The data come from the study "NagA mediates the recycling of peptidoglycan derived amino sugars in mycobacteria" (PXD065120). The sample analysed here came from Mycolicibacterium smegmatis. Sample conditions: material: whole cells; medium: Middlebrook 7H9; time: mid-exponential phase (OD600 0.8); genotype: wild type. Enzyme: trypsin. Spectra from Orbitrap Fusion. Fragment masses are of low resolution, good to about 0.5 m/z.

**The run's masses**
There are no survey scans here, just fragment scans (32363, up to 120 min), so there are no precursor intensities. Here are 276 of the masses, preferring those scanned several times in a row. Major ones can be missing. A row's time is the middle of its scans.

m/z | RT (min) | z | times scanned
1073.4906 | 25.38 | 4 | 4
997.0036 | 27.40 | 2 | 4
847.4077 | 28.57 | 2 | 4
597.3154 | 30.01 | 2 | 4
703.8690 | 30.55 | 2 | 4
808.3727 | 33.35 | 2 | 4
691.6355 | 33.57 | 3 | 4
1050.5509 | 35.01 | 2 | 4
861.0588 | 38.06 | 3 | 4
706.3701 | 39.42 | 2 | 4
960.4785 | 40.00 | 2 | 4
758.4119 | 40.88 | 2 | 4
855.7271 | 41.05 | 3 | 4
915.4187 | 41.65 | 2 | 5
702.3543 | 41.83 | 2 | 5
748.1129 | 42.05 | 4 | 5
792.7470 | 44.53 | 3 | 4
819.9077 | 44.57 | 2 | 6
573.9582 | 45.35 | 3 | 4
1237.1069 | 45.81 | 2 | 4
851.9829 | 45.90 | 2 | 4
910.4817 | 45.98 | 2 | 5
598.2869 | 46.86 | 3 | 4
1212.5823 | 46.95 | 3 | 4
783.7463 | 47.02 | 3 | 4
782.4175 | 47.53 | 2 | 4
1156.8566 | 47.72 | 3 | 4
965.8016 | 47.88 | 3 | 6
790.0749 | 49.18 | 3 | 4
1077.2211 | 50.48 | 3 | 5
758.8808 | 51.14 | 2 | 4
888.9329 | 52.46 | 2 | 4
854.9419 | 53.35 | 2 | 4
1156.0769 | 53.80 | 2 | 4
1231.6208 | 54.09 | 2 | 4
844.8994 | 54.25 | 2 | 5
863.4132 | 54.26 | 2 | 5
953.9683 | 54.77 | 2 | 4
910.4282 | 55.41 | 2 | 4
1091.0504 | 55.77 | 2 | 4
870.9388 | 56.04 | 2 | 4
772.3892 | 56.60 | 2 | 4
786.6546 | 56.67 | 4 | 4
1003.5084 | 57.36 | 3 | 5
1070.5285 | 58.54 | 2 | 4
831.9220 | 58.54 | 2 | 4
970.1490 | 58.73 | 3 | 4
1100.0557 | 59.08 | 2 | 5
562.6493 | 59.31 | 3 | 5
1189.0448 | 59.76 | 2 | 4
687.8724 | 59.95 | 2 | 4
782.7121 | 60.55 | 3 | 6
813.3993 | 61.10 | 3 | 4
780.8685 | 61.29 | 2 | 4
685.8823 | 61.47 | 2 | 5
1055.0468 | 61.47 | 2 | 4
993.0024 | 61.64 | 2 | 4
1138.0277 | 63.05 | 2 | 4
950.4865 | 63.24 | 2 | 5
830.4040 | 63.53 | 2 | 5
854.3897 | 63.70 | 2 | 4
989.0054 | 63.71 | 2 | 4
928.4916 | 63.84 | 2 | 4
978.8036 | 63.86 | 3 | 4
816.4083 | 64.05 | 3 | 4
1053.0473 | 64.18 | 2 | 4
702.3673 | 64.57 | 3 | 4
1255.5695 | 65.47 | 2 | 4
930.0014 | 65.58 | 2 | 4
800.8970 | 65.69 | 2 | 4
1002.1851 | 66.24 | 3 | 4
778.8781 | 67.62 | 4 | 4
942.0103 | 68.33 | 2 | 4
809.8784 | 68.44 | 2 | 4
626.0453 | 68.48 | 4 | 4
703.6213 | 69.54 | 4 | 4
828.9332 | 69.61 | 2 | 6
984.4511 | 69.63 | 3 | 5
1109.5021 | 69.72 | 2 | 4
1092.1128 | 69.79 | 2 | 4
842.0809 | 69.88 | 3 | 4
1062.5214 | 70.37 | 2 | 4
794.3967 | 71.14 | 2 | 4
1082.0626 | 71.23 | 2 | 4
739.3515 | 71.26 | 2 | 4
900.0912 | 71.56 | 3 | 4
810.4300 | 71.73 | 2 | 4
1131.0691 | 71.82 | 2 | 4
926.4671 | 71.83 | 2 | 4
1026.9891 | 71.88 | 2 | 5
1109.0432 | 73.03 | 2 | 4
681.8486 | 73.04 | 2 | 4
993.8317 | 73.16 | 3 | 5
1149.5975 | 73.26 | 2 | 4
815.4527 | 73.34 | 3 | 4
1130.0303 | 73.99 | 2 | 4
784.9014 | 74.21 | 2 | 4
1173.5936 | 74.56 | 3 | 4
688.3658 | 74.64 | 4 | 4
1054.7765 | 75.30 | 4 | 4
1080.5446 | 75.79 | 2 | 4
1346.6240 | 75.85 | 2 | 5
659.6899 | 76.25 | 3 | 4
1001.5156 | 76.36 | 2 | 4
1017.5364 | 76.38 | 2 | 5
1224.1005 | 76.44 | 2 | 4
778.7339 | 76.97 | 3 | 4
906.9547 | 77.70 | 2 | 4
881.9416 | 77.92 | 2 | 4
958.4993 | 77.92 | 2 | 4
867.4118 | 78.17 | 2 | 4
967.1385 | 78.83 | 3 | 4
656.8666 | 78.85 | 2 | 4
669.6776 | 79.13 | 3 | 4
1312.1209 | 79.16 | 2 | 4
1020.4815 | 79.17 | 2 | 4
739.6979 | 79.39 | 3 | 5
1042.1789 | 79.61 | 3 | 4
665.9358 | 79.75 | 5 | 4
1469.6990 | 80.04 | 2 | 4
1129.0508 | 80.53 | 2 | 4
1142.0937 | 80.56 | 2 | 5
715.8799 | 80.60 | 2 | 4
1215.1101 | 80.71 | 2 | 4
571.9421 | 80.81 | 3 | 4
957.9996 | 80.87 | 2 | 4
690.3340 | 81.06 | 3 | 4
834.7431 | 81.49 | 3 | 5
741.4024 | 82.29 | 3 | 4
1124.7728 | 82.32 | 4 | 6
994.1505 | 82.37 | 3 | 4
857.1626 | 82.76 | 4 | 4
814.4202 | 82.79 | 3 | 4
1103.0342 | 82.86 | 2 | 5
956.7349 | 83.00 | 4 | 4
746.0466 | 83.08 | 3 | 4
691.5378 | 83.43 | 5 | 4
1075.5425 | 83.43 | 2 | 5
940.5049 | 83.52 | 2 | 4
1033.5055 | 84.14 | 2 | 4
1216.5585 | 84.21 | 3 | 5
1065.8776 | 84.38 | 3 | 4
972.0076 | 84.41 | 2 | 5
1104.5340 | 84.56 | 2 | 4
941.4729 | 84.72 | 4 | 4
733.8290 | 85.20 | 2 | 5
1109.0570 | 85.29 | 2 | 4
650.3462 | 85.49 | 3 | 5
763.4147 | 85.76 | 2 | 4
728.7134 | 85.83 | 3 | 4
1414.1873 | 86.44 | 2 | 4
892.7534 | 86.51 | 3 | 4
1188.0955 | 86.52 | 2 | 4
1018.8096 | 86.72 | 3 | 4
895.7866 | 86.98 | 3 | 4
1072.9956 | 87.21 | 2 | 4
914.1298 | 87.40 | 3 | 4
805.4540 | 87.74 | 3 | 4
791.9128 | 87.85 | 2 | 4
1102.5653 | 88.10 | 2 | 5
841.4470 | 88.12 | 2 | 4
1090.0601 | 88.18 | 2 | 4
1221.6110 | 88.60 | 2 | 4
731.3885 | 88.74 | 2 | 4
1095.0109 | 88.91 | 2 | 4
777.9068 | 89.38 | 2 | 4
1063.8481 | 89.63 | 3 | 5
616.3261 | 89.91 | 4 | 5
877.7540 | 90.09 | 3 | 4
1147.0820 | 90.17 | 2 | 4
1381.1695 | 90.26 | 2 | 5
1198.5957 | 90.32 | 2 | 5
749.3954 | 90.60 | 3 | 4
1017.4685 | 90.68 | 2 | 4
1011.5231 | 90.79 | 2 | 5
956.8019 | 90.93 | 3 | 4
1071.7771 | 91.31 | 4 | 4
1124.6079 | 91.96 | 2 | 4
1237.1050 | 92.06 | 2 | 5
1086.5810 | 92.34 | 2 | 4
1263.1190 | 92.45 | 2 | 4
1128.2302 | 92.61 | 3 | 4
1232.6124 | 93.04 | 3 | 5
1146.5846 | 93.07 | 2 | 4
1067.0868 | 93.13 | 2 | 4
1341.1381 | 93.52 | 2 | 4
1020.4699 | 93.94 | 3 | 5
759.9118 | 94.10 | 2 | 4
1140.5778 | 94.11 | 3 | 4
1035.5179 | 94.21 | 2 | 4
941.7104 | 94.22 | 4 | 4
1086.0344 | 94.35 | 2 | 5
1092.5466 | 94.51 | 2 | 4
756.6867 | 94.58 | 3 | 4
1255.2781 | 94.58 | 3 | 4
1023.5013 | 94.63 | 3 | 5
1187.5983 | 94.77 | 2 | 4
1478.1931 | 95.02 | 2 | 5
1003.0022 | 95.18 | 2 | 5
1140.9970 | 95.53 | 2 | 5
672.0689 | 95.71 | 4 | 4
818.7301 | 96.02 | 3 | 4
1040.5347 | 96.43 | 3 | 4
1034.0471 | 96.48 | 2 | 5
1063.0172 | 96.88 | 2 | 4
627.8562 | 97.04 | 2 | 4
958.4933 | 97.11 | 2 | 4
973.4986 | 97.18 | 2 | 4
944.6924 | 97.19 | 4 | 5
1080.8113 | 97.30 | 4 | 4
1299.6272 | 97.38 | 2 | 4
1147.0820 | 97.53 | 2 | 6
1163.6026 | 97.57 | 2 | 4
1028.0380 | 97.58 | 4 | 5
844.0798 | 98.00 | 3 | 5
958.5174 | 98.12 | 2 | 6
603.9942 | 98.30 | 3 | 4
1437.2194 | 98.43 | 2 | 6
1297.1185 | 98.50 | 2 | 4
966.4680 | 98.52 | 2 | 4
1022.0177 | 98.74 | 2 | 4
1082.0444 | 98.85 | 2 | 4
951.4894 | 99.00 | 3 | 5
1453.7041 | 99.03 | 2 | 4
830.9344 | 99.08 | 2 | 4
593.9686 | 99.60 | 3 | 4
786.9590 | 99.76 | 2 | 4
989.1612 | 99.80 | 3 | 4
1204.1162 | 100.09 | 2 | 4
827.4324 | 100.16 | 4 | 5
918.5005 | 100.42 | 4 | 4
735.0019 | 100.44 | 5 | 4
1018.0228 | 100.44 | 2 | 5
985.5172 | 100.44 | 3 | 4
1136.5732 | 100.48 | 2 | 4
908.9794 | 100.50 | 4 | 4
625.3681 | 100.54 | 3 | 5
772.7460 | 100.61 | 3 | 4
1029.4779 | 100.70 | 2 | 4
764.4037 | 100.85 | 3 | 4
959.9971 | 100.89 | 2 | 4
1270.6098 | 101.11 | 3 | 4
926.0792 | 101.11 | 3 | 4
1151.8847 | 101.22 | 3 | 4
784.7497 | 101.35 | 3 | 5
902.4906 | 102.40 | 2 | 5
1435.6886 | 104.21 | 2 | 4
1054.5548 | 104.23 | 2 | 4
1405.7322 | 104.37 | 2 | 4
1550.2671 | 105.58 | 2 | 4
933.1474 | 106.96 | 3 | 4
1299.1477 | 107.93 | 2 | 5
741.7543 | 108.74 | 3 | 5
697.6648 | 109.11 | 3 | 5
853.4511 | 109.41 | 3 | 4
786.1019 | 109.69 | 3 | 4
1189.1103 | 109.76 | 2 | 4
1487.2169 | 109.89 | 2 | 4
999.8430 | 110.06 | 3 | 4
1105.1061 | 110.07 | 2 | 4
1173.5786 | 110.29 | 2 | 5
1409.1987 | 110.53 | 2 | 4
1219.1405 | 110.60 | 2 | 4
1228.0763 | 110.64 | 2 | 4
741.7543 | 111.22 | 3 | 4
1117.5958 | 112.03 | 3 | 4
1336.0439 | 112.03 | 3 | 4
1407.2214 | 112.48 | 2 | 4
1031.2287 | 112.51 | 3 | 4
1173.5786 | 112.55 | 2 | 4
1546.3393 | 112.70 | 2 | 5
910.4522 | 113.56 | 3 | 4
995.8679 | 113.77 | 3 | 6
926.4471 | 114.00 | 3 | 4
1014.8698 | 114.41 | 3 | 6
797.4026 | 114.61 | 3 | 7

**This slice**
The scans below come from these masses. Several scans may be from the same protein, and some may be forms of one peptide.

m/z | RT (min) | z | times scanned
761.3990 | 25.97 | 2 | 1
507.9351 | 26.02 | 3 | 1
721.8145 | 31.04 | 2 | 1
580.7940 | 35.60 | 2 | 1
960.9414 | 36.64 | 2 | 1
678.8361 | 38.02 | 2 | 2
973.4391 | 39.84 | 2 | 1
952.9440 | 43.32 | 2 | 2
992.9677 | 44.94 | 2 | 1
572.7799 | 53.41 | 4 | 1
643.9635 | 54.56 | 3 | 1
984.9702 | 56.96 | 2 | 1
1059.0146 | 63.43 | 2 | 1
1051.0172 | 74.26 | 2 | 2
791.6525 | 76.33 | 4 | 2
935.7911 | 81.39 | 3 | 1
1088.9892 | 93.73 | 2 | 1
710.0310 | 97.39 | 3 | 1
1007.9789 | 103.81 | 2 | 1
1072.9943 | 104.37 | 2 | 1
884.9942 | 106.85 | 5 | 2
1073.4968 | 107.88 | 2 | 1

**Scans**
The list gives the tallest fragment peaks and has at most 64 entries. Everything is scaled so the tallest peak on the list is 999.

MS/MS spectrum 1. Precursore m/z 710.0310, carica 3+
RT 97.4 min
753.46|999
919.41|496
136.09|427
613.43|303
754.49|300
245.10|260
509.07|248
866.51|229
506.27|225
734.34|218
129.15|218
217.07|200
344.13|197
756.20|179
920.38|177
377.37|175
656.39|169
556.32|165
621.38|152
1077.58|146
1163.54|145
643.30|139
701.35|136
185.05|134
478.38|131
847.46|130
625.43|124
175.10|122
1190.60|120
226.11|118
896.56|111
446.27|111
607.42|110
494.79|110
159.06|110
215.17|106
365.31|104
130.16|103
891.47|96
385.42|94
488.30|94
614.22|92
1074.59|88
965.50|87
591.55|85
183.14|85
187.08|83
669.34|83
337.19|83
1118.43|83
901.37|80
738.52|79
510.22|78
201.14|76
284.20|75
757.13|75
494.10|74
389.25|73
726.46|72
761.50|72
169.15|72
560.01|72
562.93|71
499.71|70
Fragment assignments: 389.25 [y3], 488.30 [y4], 656.39 [y6], 753.46 [y7], 377.37 [y7^2+], 866.51 [y8], 965.50 [y9], 643.30 [b6], 756.20 [b7], 919.41 [b8], 509.07 [b9^2+], 1163.54 [b10], 129.15 [y1-H2O], 201.14 [b2-H2O], 901.37 [b8-H2O], 499.71 [b9-H2O^2+], 136.09 [imm Y], 754.49 [y7 iso1], 757.13 [b7 iso1], 920.38 [b8 iso1]
Sequence: SMGHDDLYPFVLPPAVLEK
Confidence: confident
Protein: Zinc-ribbon domain-containing protein (MSMEI_2944, I7FL11)

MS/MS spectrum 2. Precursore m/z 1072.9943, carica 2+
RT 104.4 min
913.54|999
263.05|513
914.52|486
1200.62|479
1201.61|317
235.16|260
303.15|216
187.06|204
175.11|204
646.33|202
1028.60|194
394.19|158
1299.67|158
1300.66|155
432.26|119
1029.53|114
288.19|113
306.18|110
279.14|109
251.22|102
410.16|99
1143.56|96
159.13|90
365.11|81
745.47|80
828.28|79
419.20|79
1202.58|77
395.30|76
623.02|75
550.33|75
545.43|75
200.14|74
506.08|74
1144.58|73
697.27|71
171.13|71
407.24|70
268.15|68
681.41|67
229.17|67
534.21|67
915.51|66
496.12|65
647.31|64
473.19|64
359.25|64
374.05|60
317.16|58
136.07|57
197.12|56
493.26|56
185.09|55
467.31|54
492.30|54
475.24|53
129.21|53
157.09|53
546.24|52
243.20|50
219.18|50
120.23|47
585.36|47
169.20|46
Fragment assignments: 175.11 [y1], 303.15 [y3], 432.26 [y4], 545.43 [y5], 646.33 [y6], 745.47 [y7], 913.54 [y9], 1028.60 [y10], 1143.56 [y11], 1200.62 [y12], 1299.67 [y13], 263.05 [b2], 394.19 [b3], 157.09 [y1-H2O], 229.17 [y2-NH3], 681.41 [b6-H2O], 828.28 [b7-H2O], 235.16 [a2], 120.23 [imm F], 647.31 [y6 iso1], 914.52 [y9 iso1], 1029.53 [y10 iso1], 1144.58 [y11 iso1], 1201.61 [y12 iso1], 1300.66 [y13 iso1]
Sequence: MMMFGTFVGDDPAVTLEGAR
Confidence: confident
Protein: Valine--tRNA ligase (valS, I7G5N8)

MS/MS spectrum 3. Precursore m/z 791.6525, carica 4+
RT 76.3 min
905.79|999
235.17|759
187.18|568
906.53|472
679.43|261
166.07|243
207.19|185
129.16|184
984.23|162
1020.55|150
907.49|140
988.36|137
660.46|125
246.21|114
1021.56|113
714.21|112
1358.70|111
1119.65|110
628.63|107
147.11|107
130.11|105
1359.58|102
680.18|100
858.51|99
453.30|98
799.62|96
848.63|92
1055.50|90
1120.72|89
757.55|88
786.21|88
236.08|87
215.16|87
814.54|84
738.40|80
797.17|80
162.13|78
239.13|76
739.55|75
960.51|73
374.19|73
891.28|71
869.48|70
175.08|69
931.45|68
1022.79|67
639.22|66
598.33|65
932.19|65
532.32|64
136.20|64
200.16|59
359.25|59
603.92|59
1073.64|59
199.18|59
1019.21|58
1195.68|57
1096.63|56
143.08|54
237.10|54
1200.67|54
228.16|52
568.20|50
Fragment assignments: 147.11 [y1], 246.21 [y2], 374.19 [y4], 532.32 [y6], 679.43 [y7], 453.30 [y9^2+], 1020.55 [y10], 1119.65 [y11], 905.79 [y25^3+], 984.23 [y27^3+], 215.16 [b2], 786.21 [b21^3+], 129.16 [y1-H2O], 228.16 [y2-H2O], 869.48 [y17-H2O^2+], 187.18 [a2], 1021.56 [y10 iso1], 1120.72 [y11 iso1]
Sequence: TLPHPFVDRDMVIVADTHVDPEFGTGAVK
Confidence: probable
Protein: Valine--tRNA ligase (valS, I7G5N8)

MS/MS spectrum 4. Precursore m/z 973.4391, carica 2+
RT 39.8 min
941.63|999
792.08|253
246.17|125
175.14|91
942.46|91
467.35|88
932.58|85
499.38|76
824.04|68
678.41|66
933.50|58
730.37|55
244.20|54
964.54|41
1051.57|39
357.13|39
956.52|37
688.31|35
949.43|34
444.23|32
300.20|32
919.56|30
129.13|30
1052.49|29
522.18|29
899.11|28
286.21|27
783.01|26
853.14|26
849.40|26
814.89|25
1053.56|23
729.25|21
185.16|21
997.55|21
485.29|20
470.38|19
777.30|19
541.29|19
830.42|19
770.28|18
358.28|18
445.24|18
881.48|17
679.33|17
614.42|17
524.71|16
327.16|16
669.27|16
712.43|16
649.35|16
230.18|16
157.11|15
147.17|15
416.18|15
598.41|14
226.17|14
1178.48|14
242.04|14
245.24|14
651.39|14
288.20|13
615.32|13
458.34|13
Fragment assignments: 175.14 [y1], 246.17 [y2], 522.18 [y4], 678.41 [y5], 997.55 [y8], 499.38 [y8^2+], 824.04 [y14^2+], 185.16 [b2], 300.20 [b3], 949.43 [b9], 357.13 [y3-H2O], 814.89 [y14-H2O^2+], 964.54 [parent-H2O^2+], 679.33 [y5 iso1]
Sequence: IADTGTQFDGM(+15.99)DRFEAR
Confidence: confident
Protein: Valine--tRNA ligase (valS, I7G5N8)

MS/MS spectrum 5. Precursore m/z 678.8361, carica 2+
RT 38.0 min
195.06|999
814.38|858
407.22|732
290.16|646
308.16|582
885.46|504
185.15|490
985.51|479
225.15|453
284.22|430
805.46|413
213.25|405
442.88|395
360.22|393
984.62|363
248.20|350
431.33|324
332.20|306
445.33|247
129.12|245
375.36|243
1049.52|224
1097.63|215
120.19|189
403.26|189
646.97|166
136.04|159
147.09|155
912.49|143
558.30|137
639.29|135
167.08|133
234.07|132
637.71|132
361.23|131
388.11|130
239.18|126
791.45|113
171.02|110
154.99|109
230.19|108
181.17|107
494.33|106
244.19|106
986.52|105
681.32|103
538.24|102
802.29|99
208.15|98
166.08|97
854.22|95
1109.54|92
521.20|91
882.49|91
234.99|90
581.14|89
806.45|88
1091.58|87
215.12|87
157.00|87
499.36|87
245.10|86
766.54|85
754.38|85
Fragment assignments: 147.09 [y1], 248.20 [y2], 494.33 [y4], 805.46 [y7], 403.26 [y7^2+], 1049.52 [y9], 195.06 [b2], 308.16 [b3], 1109.54 [b10], 129.12 [y1-H2O], 230.19 [y2-H2O], 290.16 [b3-H2O], 1091.58 [b10-H2O], 167.08 [a2], 806.45 [y7 iso1]
Sequence: HGLPM(+15.99)PTIMDTK
Confidence: confident
Protein: Valine--tRNA ligase (valS, I7G5N8)

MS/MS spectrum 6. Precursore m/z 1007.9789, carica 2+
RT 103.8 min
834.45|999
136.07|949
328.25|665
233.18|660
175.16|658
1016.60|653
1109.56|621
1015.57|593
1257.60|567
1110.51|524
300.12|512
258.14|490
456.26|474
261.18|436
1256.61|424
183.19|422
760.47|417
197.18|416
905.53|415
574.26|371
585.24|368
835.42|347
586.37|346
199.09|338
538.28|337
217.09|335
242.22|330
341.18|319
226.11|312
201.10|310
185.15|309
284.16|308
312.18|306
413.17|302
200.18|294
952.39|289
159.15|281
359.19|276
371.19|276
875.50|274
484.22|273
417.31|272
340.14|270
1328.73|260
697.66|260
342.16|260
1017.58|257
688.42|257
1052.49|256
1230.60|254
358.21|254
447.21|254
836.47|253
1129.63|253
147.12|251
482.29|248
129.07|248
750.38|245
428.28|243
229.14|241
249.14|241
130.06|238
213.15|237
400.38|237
Fragment assignments: 175.16 [y1], 538.28 [y4], 834.45 [y8], 905.53 [y9], 1052.49 [y10], 1109.56 [y11], 1256.61 [y12], 217.09 [b2], 688.42 [b7], 199.09 [b2-H2O], 312.18 [b3-H2O], 417.31 [a4], 835.42 [y8 iso1]
Sequence: DTLDTAAAFGFAPAGATFDR
Confidence: probable
Protein: Zinc-ribbon domain-containing protein (MSMEI_2944, I7FL11)

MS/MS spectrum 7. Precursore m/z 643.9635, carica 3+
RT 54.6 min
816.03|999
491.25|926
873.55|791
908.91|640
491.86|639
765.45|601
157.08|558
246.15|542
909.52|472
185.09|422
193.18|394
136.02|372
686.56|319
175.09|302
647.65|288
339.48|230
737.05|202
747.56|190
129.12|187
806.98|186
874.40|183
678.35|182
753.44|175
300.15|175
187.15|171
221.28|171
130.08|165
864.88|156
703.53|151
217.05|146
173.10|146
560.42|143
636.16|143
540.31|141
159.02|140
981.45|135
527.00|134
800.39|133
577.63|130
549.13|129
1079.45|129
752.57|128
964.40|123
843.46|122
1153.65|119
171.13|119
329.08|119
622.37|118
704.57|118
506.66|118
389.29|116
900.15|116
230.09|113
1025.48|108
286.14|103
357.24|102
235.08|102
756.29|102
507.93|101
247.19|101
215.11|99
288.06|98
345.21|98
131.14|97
Against scan 4, this peptide measures about 15.99 Da lighter. Shared peaks include scan 4's b2, b3, y1, y2 and y5. Shifted by that mass, divided by the ion's charge: that scan's y8 to 981.45, y8^2+ to 491.25, y14^2+ to 816.03.
Fragment assignments: 175.09 [y1], 246.15 [y2], 678.35 [y5], 981.45 [y8], 491.25 [y8^2+], 622.37 [y10^2+], 686.56 [y11^2+], 737.05 [y12^2+], 765.45 [y13^2+], 816.03 [y14^2+], 873.55 [y15^2+], 908.91 [y16^2+], 185.09 [b2], 300.15 [b3], 964.40 [y8-NH3], 1079.45 [y9-NH3], 806.98 [y14-H2O^2+], 560.42 [b11-H2O^2+], 157.08 [a2 or y1-H2O]
Sequence: IADTGTQFDGMDRFEAR
Confidence: confident
Protein: Valine--tRNA ligase (valS, I7G5N8)

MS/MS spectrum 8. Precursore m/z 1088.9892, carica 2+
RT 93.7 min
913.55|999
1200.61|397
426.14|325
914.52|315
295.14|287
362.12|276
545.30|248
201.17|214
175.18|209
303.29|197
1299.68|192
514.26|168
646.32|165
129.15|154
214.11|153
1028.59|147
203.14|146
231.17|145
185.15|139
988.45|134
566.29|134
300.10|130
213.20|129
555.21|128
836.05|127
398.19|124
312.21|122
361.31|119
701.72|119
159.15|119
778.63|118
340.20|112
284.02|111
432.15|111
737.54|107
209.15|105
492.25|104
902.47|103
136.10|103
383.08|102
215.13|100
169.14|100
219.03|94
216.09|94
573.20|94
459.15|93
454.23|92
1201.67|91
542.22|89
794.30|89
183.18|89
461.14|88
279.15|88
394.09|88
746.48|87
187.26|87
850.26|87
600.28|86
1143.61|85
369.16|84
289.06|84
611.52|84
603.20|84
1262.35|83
Fragment assignments: 175.18 [y1], 303.29 [y3], 432.15 [y4], 545.30 [y5], 646.32 [y6], 913.55 [y9], 1028.59 [y10], 1143.61 [y11], 1200.61 [y12], 1299.68 [y13], 295.14 [b2], 426.14 [b3], 573.20 [b4], 555.21 [b4-H2O], 398.19 [a3], 850.26 [a7], 914.52 [y9 iso1], 1201.67 [y12 iso1]
Sequence: M(+15.99)M(+15.99)MFGTFVGDDPAVTLEGAR
Confidence: unlikely
Other contenders: M(+15.99)MM(+15.99)FGTFVGDDPAVTLEGAR - unlikely; MM(+15.99)M(+15.99)FGTFVGDDPAVTLEGAR - unlikely
Protein: Valine--tRNA ligase (valS, I7G5N8)

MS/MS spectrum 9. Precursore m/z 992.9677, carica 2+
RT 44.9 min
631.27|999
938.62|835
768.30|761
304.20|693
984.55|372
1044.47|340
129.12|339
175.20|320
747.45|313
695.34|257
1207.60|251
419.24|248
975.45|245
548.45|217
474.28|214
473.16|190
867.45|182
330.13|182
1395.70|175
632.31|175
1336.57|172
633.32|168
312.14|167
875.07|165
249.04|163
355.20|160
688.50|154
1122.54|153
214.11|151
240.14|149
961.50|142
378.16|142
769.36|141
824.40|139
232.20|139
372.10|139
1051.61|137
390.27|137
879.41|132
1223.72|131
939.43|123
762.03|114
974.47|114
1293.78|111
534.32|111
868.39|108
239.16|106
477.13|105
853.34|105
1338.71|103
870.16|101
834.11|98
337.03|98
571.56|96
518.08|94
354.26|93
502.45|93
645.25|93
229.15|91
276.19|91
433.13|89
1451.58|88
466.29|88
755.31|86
Fragment assignments: 175.20 [y1], 304.20 [y2], 419.24 [y3], 534.32 [y4], 631.27 [y5], 768.30 [y6], 867.45 [y7], 938.62 [y8], 1051.61 [y9], 1122.54 [y10], 1223.72 [y11], 1338.71 [y12], 1395.70 [y13], 229.15 [b2], 330.13 [b3], 477.13 [b4], 312.14 [b3-H2O], 632.31 [y5 iso1], 769.36 [y6 iso1], 868.39 [y7 iso1], 939.43 [y8 iso1]
Sequence: VETM(+15.99)LGDTAIAVHPDDER
Confidence: confident
Protein: Valine--tRNA ligase (valS, I7G5N8)

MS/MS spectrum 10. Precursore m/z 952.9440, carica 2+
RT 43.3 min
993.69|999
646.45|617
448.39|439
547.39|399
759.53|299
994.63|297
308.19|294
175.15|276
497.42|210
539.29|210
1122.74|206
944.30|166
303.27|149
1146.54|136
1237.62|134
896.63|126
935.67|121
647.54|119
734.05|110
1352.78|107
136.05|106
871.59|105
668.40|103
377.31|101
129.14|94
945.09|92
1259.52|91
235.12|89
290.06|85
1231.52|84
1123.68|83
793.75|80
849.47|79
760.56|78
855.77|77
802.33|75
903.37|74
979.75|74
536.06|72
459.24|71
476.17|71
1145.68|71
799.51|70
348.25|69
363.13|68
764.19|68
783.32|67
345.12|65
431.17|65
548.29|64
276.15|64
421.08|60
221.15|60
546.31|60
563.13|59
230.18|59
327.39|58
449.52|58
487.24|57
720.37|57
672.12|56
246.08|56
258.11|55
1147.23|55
Fragment assignments: 175.15 [y1], 276.15 [y2], 377.31 [y3], 448.39 [y4], 547.39 [y5], 646.45 [y6], 759.53 [y7], 896.63 [y8], 993.69 [y9], 497.42 [y9^2+], 1122.74 [y10], 1237.62 [y11], 1352.78 [y12], 734.05 [y13^2+], 799.51 [y14^2+], 871.59 [y16^2+], 221.15 [b2], 308.19 [b3], 668.40 [b6], 783.32 [b7], 1146.54 [b10], 1259.52 [b11], 290.06 [b3-H2O], 944.30 [parent-H2O^2+], 449.52 [y4 iso1], 548.29 [y5 iso1], 647.54 [y6 iso1], 760.56 [y7 iso1], 994.63 [y9 iso1], 1123.68 [y10 iso1]
Sequence: YGSMNDDEPHIVVATTR
Confidence: confident
Protein: Valine--tRNA ligase (valS, I7G5N8)

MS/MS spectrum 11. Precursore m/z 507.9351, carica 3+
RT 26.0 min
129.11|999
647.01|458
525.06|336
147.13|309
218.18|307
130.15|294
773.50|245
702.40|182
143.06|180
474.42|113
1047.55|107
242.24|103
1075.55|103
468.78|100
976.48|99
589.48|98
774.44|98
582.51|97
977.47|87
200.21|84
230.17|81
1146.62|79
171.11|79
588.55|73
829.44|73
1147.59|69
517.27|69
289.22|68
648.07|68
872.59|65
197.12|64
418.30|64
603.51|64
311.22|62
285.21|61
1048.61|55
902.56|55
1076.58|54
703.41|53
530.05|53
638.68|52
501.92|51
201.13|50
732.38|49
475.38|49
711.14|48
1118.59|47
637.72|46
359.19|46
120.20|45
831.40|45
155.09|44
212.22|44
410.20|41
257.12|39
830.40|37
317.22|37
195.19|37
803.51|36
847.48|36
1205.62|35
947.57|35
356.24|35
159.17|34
Fragment assignments: 147.13 [y1], 218.18 [y2], 317.22 [y3], 159.17 [y3^2+], 525.06 [y9^2+], 582.51 [y10^2+], 647.01 [y11^2+], 711.14 [y12^2+], 230.17 [b2], 359.19 [b3], 530.05 [b9^2+], 1205.62 [b10], 603.51 [b10^2+], 129.11 [y1-H2O], 200.21 [y2-H2O], 212.22 [b2-H2O], 474.42 [b4 or y12^3+], 120.20 [imm F]
Sequence: TKEDLGREEFVAK
Confidence: confident
Protein: Valine--tRNA ligase (valS, I7G5N8)

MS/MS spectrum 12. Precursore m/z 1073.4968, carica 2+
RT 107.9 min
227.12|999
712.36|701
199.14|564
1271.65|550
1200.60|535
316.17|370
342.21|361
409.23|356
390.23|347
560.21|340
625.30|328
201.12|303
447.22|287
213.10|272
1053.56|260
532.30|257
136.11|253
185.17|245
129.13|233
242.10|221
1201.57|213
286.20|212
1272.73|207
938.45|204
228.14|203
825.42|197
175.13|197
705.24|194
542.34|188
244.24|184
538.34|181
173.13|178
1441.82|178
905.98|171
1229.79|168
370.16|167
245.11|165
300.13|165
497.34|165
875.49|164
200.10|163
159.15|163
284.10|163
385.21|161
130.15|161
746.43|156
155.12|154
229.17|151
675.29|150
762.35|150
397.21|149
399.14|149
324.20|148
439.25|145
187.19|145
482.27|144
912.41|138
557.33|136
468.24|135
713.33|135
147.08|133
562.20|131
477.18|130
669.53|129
Fragment assignments: 147.08 [y1], 409.23 [y3], 538.34 [y4], 625.30 [y5], 712.36 [y6], 825.42 [y7], 938.45 [y8], 1053.56 [y9], 1200.60 [y10], 1271.65 [y11], 1441.82 [y13], 201.12 [b2], 316.17 [b3], 542.34 [b5], 705.24 [b6], 762.35 [b7], 875.49 [b8], 129.13 [y1-H2O], 244.24 [y2-H2O], 173.13 [a2], 385.21 [a4], 136.11 [imm Y], 713.33 [y6 iso1], 1201.57 [y10 iso1], 1272.73 [y11 iso1]
Sequence: AEDPEYGLAFDLLSSEFDK
Confidence: confident
Protein: Zinc-ribbon domain-containing protein (MSMEI_2944, I7FL11)

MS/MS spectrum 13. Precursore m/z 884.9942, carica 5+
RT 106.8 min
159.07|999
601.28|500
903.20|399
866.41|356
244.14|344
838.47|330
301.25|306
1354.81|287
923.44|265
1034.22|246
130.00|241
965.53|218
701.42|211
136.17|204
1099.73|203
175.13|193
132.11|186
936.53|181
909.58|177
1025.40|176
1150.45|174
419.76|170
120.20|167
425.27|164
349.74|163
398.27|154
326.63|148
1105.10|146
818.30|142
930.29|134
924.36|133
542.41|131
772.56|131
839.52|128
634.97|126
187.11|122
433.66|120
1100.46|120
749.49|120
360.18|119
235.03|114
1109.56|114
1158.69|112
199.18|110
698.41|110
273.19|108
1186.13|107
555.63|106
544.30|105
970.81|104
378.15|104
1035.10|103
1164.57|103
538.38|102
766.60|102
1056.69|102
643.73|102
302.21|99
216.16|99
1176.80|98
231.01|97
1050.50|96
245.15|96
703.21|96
Fragment assignments: 175.13 [y1], 425.27 [y3], 538.38 [y4], 701.42 [y5], 838.47 [y6], 419.76 [y6^2+], 909.58 [y7], 1056.69 [y8], 772.56 [y12^2+], 965.53 [y16^2+], 1034.22 [y17^2+], 1099.73 [y18^2+], 903.20 [y23^3+], 1105.10 [y28^3+], 544.30 [b4], 601.28 [b5], 698.41 [b6], 349.74 [b6^2+], 398.27 [b7^2+], 866.41 [b8], 433.66 [b8^2+], 923.44 [b9], 1109.56 [b10], 273.19 [a2], 301.25 [b2 or b5^2+], 120.20 [imm F], 136.17 [imm Y], 159.07 [imm W], 839.52 [y6 iso1], 924.36 [b9 iso1]
Sequence: HYQDGPPAGWEDDFVSSYATMHAAEDWAETFAHYLHIR
Confidence: confident
Protein: Zinc-ribbon domain-containing protein (MSMEI_2944, I7FL11)

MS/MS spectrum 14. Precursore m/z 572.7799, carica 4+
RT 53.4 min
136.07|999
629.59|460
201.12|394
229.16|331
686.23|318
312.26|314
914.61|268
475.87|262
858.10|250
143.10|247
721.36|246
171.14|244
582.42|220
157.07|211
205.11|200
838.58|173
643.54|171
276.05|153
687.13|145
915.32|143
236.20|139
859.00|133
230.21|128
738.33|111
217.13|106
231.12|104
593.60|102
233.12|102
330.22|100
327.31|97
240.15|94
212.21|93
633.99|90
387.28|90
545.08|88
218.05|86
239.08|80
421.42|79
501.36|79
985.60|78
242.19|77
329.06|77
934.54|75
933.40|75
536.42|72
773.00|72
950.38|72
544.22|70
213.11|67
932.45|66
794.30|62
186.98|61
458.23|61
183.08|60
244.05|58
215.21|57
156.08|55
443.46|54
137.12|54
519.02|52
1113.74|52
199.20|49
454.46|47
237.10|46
Fragment assignments: 738.33 [y5], 950.38 [y7], 544.22 [y8^2+], 629.59 [y10^2+], 686.23 [y11^2+], 858.10 [y15^2+], 914.61 [y16^2+], 229.16 [b2], 330.22 [b3], 157.07 [y1-H2O], 932.45 [y7-H2O], 933.40 [y7-NH3], 201.12 [a2], 312.26 [y4^2+ or b3-H2O], 721.36 [y12^2+ or y5-NH3], 136.07 [imm Y]
Sequence: VETMLGDTAIAVHPDDERYR
Confidence: confident
Protein: Valine--tRNA ligase (valS, I7G5N8)

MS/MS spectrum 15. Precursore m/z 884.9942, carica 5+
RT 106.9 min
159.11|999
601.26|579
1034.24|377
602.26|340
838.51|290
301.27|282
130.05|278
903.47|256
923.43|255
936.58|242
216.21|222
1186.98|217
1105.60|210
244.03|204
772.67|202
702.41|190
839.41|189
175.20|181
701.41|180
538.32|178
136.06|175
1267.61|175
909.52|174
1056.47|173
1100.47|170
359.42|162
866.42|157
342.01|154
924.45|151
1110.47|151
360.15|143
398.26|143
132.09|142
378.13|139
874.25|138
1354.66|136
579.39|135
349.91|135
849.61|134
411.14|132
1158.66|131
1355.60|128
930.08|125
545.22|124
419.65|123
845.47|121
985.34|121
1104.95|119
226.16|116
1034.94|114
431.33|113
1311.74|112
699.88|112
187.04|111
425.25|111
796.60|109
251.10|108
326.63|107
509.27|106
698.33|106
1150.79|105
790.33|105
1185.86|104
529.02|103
Same precursor as scan 13 and at about the same time. The peaks in common include that scan's b9, y1, y3, y4, y5, y6, y7 and y17^2+.
Fragment assignments: 175.20 [y1], 425.25 [y3], 538.32 [y4], 701.41 [y5], 838.51 [y6], 909.52 [y7], 529.02 [y8^2+], 579.39 [y9^2+], 1034.24 [y17^2+], 601.26 [b5], 698.33 [b6], 349.91 [b6^2+], 398.26 [b7^2+], 866.42 [b8], 923.43 [b9], 301.27 [b5^2+ or b2], 1185.86 [y20^2+ or y30^3+], 136.06 [imm Y], 159.11 [imm W], 839.41 [y6 iso1], 924.45 [b9 iso1]
Sequence: HYQDGPPAGWEDDFVSSYATMHAAEDWAETFAHYLHIR
Confidence: confident
Protein: Zinc-ribbon domain-containing protein (MSMEI_2944, I7FL11)

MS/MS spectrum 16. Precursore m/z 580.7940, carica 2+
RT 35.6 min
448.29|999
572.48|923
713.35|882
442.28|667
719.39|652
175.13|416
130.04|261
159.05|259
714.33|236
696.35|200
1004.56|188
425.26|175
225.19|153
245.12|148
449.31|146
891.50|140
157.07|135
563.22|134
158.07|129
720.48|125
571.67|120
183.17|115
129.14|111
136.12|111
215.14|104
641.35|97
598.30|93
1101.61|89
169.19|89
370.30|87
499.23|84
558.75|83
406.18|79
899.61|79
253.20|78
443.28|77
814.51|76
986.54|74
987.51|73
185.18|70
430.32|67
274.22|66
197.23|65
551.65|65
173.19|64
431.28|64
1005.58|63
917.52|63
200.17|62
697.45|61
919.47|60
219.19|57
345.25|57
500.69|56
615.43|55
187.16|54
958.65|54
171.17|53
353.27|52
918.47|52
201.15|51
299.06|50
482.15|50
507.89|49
Fragment assignments: 175.13 [y1], 448.29 [y3], 563.22 [y4], 719.39 [y6], 891.50 [y8], 1004.56 [y9], 442.28 [b4], 499.23 [b5], 598.30 [b6], 713.35 [b7], 899.61 [b8], 157.07 [y1-H2O], 245.12 [y2-NH3], 430.32 [y3-H2O], 253.20 [b2-NH3], 425.26 [b4-NH3], 696.35 [b7-NH3], 129.14 [a1], 571.67 [parent-H2O^2+], 159.05 [imm W], 443.28 [b4 iso1], 449.31 [y3 iso1], 697.45 [b7-NH3 iso1], 714.33 [b7 iso1], 720.48 [y6 iso1], 1005.58 [y9 iso1]
Sequence: RLGDGVDWSR
Confidence: confident
Protein: Valine--tRNA ligase (valS, I7G5N8)

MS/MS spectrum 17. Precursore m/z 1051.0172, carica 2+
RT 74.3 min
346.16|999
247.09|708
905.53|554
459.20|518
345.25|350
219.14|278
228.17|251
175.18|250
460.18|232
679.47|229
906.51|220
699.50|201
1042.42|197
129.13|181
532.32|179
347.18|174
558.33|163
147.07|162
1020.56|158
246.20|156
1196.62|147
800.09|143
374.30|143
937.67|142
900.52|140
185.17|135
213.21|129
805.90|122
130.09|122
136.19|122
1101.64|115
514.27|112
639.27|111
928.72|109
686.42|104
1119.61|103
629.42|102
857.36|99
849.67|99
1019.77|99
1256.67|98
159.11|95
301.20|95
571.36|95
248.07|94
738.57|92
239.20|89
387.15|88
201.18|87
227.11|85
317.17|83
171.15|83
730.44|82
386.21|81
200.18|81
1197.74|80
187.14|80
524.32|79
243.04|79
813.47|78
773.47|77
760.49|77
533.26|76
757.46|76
Relative to scan 3, the neutral mass is about 1062.56 Da lighter. The peaks in common include that scan's y1, y2, y4, y6, y10 and y11.
Fragment assignments: 147.07 [y1], 246.20 [y2], 317.17 [y3], 374.30 [y4], 532.32 [y6], 905.53 [y9], 1020.56 [y10], 1119.61 [y11], 1256.67 [y12], 247.09 [b2], 346.16 [b3], 459.20 [b4], 558.33 [b5], 629.42 [b6], 1196.62 [b11], 129.13 [y1-H2O], 228.17 [y2-H2O], 219.14 [a2], 679.47 [y7 or y13^2+], 533.26 [y6 iso1], 906.51 [y9 iso1], 1197.74 [b11 iso1]
Sequence: DMVIVADTHVDPEFGTGAVK
Confidence: confident
Protein: Valine--tRNA ligase (valS, I7G5N8)

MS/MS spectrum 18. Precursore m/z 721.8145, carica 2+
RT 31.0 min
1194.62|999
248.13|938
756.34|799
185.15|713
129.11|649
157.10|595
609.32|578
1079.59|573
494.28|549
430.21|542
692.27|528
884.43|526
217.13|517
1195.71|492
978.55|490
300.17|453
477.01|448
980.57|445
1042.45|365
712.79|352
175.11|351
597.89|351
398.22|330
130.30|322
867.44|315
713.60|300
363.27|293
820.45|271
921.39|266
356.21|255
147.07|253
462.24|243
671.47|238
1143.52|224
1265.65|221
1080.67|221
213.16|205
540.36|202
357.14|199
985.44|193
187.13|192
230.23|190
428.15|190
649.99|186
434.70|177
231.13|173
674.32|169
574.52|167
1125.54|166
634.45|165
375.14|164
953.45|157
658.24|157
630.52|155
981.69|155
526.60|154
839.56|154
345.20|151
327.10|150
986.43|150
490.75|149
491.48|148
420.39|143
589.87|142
Relative to scan 4, this peptide measures about 503.25 Da lighter. The peaks in common include scan 4's b2, b3 and y1. Moved by the same mass: that scan's y8 to 494.28 (y4 here).
Fragment assignments: 175.11 [y1], 494.28 [y4], 609.32 [y5], 756.34 [y6], 884.43 [y7], 985.44 [y8], 1042.45 [y9], 1143.52 [y10], 185.15 [b2], 300.17 [b3], 430.21 [a5], 157.10 [a2 or y1-H2O], 1125.54 [a11 or y10-H2O], 712.79 [parent-H2O^2+], 986.43 [y8 iso1]
Sequence: IADTGTQFDGM(+15.99)DR
Confidence: confident
Protein: Valine--tRNA ligase (valS, I7G5N8)

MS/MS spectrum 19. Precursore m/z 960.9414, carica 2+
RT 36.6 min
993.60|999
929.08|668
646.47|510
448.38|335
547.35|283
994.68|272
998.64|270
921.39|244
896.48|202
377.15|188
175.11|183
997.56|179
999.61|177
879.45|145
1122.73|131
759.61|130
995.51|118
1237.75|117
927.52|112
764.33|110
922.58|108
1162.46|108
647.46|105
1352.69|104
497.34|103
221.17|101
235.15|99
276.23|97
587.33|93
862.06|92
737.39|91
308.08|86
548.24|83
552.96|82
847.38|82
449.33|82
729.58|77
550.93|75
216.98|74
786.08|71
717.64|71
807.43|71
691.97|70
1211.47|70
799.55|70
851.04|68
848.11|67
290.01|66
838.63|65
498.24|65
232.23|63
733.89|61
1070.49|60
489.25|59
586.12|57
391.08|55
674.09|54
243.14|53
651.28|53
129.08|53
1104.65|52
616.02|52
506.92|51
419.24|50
Compared with scan 10, the neutral mass is about 15.99 Da heavier. Recurring here: that scan's y7, y8, y9, y9^2+, y10, y11, y12 and y13^2+. Shifted by that mass, divided by the ion's charge: scan 10's b10 to 1162.46, y14^2+ to 807.43.
Fragment assignments: 175.11 [y1], 276.23 [y2], 377.15 [y3], 448.38 [y4], 547.35 [y5], 646.47 [y6], 759.61 [y7], 896.48 [y8], 993.60 [y9], 497.34 [y9^2+], 1122.73 [y10], 1237.75 [y11], 1352.69 [y12], 733.89 [y13^2+], 807.43 [y14^2+], 851.04 [y15^2+], 221.17 [b2], 308.08 [b3], 1162.46 [b10], 737.39 [b13^2+], 1104.65 [y10-H2O], 552.96 [y10-H2O^2+], 290.01 [b3-H2O], 879.45 [y16^2+ or y8-NH3], 449.33 [y4 iso1], 548.24 [y5 iso1], 647.46 [y6 iso1], 994.68 [y9 iso1]
Sequence: YGSM(+15.99)NDDEPHIVVATTR
Confidence: confident
Protein: Valine--tRNA ligase (valS, I7G5N8)

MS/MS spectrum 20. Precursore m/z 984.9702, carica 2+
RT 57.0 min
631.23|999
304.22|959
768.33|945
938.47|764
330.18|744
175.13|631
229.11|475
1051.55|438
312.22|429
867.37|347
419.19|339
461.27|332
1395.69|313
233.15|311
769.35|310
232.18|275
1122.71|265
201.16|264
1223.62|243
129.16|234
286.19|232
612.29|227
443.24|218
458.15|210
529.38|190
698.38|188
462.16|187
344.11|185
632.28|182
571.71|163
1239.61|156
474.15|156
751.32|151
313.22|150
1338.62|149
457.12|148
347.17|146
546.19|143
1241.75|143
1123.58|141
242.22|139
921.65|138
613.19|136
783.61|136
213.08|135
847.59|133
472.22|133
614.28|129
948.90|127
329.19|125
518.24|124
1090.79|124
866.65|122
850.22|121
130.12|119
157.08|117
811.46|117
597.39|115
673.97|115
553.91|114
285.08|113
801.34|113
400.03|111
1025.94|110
Relative to scan 9, this peptide measures about 16.00 Da lighter. Recurring here: scan 9's y6, y7, y8, y9, y10, y11, y12 and y13. Shifted by that mass: scan 9's b4 to 461.27.
Fragment assignments: 175.13 [y1], 304.22 [y2], 419.19 [y3], 768.33 [y6], 867.37 [y7], 938.47 [y8], 1051.55 [y9], 1122.71 [y10], 1223.62 [y11], 612.29 [y11^2+], 1338.62 [y12], 1395.69 [y13], 698.38 [y13^2+], 229.11 [b2], 330.18 [b3], 461.27 [b4], 157.08 [y1-H2O], 286.19 [y2-H2O], 751.32 [y6-NH3], 312.22 [b3-H2O], 443.24 [b4-H2O], 201.16 [a2], 631.23 [y5 or b6], 769.35 [y6 iso1], 1123.58 [y10 iso1]
Sequence: VETMLGDTAIAVHPDDER
Confidence: confident
Protein: Valine--tRNA ligase (valS, I7G5N8)

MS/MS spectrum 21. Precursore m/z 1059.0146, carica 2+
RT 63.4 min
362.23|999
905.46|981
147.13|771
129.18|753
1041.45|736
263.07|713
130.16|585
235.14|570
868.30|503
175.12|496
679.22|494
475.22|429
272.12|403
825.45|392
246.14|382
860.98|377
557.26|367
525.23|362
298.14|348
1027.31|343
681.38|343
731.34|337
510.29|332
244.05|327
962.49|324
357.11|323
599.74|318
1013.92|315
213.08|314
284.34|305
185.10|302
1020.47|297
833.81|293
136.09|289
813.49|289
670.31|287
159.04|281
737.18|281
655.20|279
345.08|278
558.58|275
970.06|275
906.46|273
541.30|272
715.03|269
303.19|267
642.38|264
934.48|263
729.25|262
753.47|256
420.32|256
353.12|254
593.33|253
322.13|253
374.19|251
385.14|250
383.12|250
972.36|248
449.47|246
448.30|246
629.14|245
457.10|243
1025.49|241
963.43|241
Relative to scan 17, this peptide measures about 15.99 Da heavier. Shared peaks include that scan's y1, y2, y4, y9 and y10. Shifted by that mass: that scan's b2 to 263.07, b3 to 362.23.
Fragment assignments: 147.13 [y1], 246.14 [y2], 374.19 [y4], 905.46 [y9], 1020.47 [y10], 263.07 [b2], 362.23 [b3], 129.18 [y1-H2O], 235.14 [a2], 475.22 [b4 or y5], 679.22 [y7 or y13^2+], 906.46 [y9 iso1]
Sequence: DM(+15.99)VIVADTHVDPEFGTGAVK
Confidence: confident
Protein: Valine--tRNA ligase (valS, I7G5N8)

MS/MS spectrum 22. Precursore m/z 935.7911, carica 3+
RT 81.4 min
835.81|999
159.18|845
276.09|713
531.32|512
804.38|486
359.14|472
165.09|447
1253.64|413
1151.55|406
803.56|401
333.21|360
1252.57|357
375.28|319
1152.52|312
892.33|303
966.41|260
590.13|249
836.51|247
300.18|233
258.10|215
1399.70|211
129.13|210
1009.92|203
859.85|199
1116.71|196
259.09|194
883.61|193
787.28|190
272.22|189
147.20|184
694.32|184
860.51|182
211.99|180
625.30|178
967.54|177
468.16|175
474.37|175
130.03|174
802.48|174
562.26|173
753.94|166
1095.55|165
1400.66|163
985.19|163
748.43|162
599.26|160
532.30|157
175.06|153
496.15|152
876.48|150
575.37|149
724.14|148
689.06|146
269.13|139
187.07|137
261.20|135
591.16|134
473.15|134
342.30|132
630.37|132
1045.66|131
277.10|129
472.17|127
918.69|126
Fragment assignments: 147.20 [y1], 375.28 [y3], 474.37 [y4], 575.37 [y5], 804.38 [y7], 1045.66 [y10], 1116.71 [y11], 1253.64 [y12], 835.81 [y16^2+], 892.33 [y17^2+], 985.19 [y18^2+], 333.21 [b3], 496.15 [b4], 625.30 [b5], 724.14 [b6], 966.41 [b17^2+], 129.13 [y1-H2O], 836.51 [b14-H2O^2+], 468.16 [a4], 258.10 [b2-H2O or y2-H2O], 276.09 [y2 or b2], 787.28 [y15^2+ or y7-NH3], 159.18 [imm W]
Sequence: M(+15.99)QGYEVLWLPGM(+15.99)DHAGIATQTVVEK
Confidence: confident
Protein: Valine--tRNA ligase (valS, I7G5N8)

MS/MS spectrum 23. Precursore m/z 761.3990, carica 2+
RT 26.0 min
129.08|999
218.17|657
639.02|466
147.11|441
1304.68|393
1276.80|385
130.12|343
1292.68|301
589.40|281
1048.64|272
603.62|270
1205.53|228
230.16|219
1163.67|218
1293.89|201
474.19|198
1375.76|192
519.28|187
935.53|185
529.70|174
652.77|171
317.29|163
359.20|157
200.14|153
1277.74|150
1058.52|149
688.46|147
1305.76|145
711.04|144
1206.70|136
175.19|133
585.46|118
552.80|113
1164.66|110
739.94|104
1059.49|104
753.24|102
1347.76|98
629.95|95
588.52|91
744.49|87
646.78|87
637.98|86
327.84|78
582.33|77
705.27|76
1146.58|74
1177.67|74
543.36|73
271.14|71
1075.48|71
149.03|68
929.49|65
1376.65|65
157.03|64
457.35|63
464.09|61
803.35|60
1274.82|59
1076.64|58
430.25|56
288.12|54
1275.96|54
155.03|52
Same neutral mass as scan 11, in a different charge state and at about the same time. Shared peaks include that scan's b3, b10, y1, y2, y3, y10^2+, y11^2+ and y12^2+.
Fragment assignments: 147.11 [y1], 218.17 [y2], 317.29 [y3], 935.53 [y8], 1048.64 [y9], 1163.67 [y10], 582.33 [y10^2+], 1292.68 [y11], 646.78 [y11^2+], 711.04 [y12^2+], 230.16 [b2], 359.20 [b3], 474.19 [b4], 929.49 [b8], 1058.52 [b9], 1205.53 [b10], 1304.68 [b11], 1375.76 [b12], 688.46 [b12^2+], 129.08 [y1-H2O], 200.14 [y2-H2O], 1146.58 [y10-NH3], 637.98 [y11-H2O^2+], 457.35 [b4-NH3], 1177.67 [a10], 1347.76 [a12], 1059.49 [b9 iso1], 1164.66 [y10 iso1], 1206.70 [b10 iso1], 1305.76 [b11 iso1], 1376.65 [b12 iso1]
Sequence: TKEDLGREEFVAK
Confidence: confident
Protein: Valine--tRNA ligase (valS, I7G5N8)

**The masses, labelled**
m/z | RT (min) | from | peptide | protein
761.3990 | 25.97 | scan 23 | TKEDLGREEFVAK | valS
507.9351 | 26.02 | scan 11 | TKEDLGREEFVAK | valS
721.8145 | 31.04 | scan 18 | IADTGTQFDGM(+15.99)DR | valS
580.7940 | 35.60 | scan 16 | RLGDGVDWSR | valS
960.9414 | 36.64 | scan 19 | YGSM(+15.99)NDDEPHIVVATTR | valS
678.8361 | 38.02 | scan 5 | HGLPM(+15.99)PTIMDTK | valS
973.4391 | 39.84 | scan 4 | IADTGTQFDGM(+15.99)DRFEAR | valS
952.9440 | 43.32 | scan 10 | YGSMNDDEPHIVVATTR | valS
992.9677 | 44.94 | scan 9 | VETM(+15.99)LGDTAIAVHPDDER | valS
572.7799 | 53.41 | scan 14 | VETMLGDTAIAVHPDDERYR | valS
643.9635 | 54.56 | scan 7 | IADTGTQFDGMDRFEAR | valS
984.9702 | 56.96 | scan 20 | VETMLGDTAIAVHPDDER | valS
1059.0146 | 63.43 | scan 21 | DM(+15.99)VIVADTHVDPEFGTGAVK | valS
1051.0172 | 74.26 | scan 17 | DMVIVADTHVDPEFGTGAVK | valS
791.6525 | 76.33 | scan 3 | TLPHPFVDRDMVIVADTHVDPEFGTGAVK | valS
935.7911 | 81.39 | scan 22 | M(+15.99)QGYEVLWLPGM(+15.99)DHAGIATQTVVEK | valS
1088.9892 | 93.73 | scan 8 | M(+15.99)M(+15.99)MFGTFVGDDPAVTLEGAR (site uncertain) | valS
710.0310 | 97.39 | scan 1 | SMGHDDLYPFVLPPAVLEK | Zinc-ribbon domain-containing protein (I7FL11)
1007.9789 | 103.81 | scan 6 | DTLDTAAAFGFAPAGATFDR | Zinc-ribbon domain-containing protein (I7FL11)
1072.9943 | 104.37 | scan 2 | MMMFGTFVGDDPAVTLEGAR | valS
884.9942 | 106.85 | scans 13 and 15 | HYQDGPPAGWEDDFVSSYATMHAAEDWAETFAHYLHIR | Zinc-ribbon domain-containing protein (I7FL11)
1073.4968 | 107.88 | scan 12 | AEDPEYGLAFDLLSSEFDK | Zinc-ribbon domain-containing protein (I7FL11)

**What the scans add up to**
- Scans 1, 6, 12, 13 and 15: 4 peptides of Zinc-ribbon domain-containing protein (MSMEI_2944, I7FL11). These scans cover residues 126-144, 225-282 and 310-328 of its 342 residues.
- Scans 2, 3, 4, 5, 7, 8, 9, 10, 11, 14, 16, 17, 18, 19, 20, 21, 22 and 23: 12 peptides of Valine--tRNA ligase (valS, I7G5N8). These scans cover residues 79-103, 111-123, 141-150, 212-248, 254-282, 298-309, 312-328 and 499-518 of its 872 residues.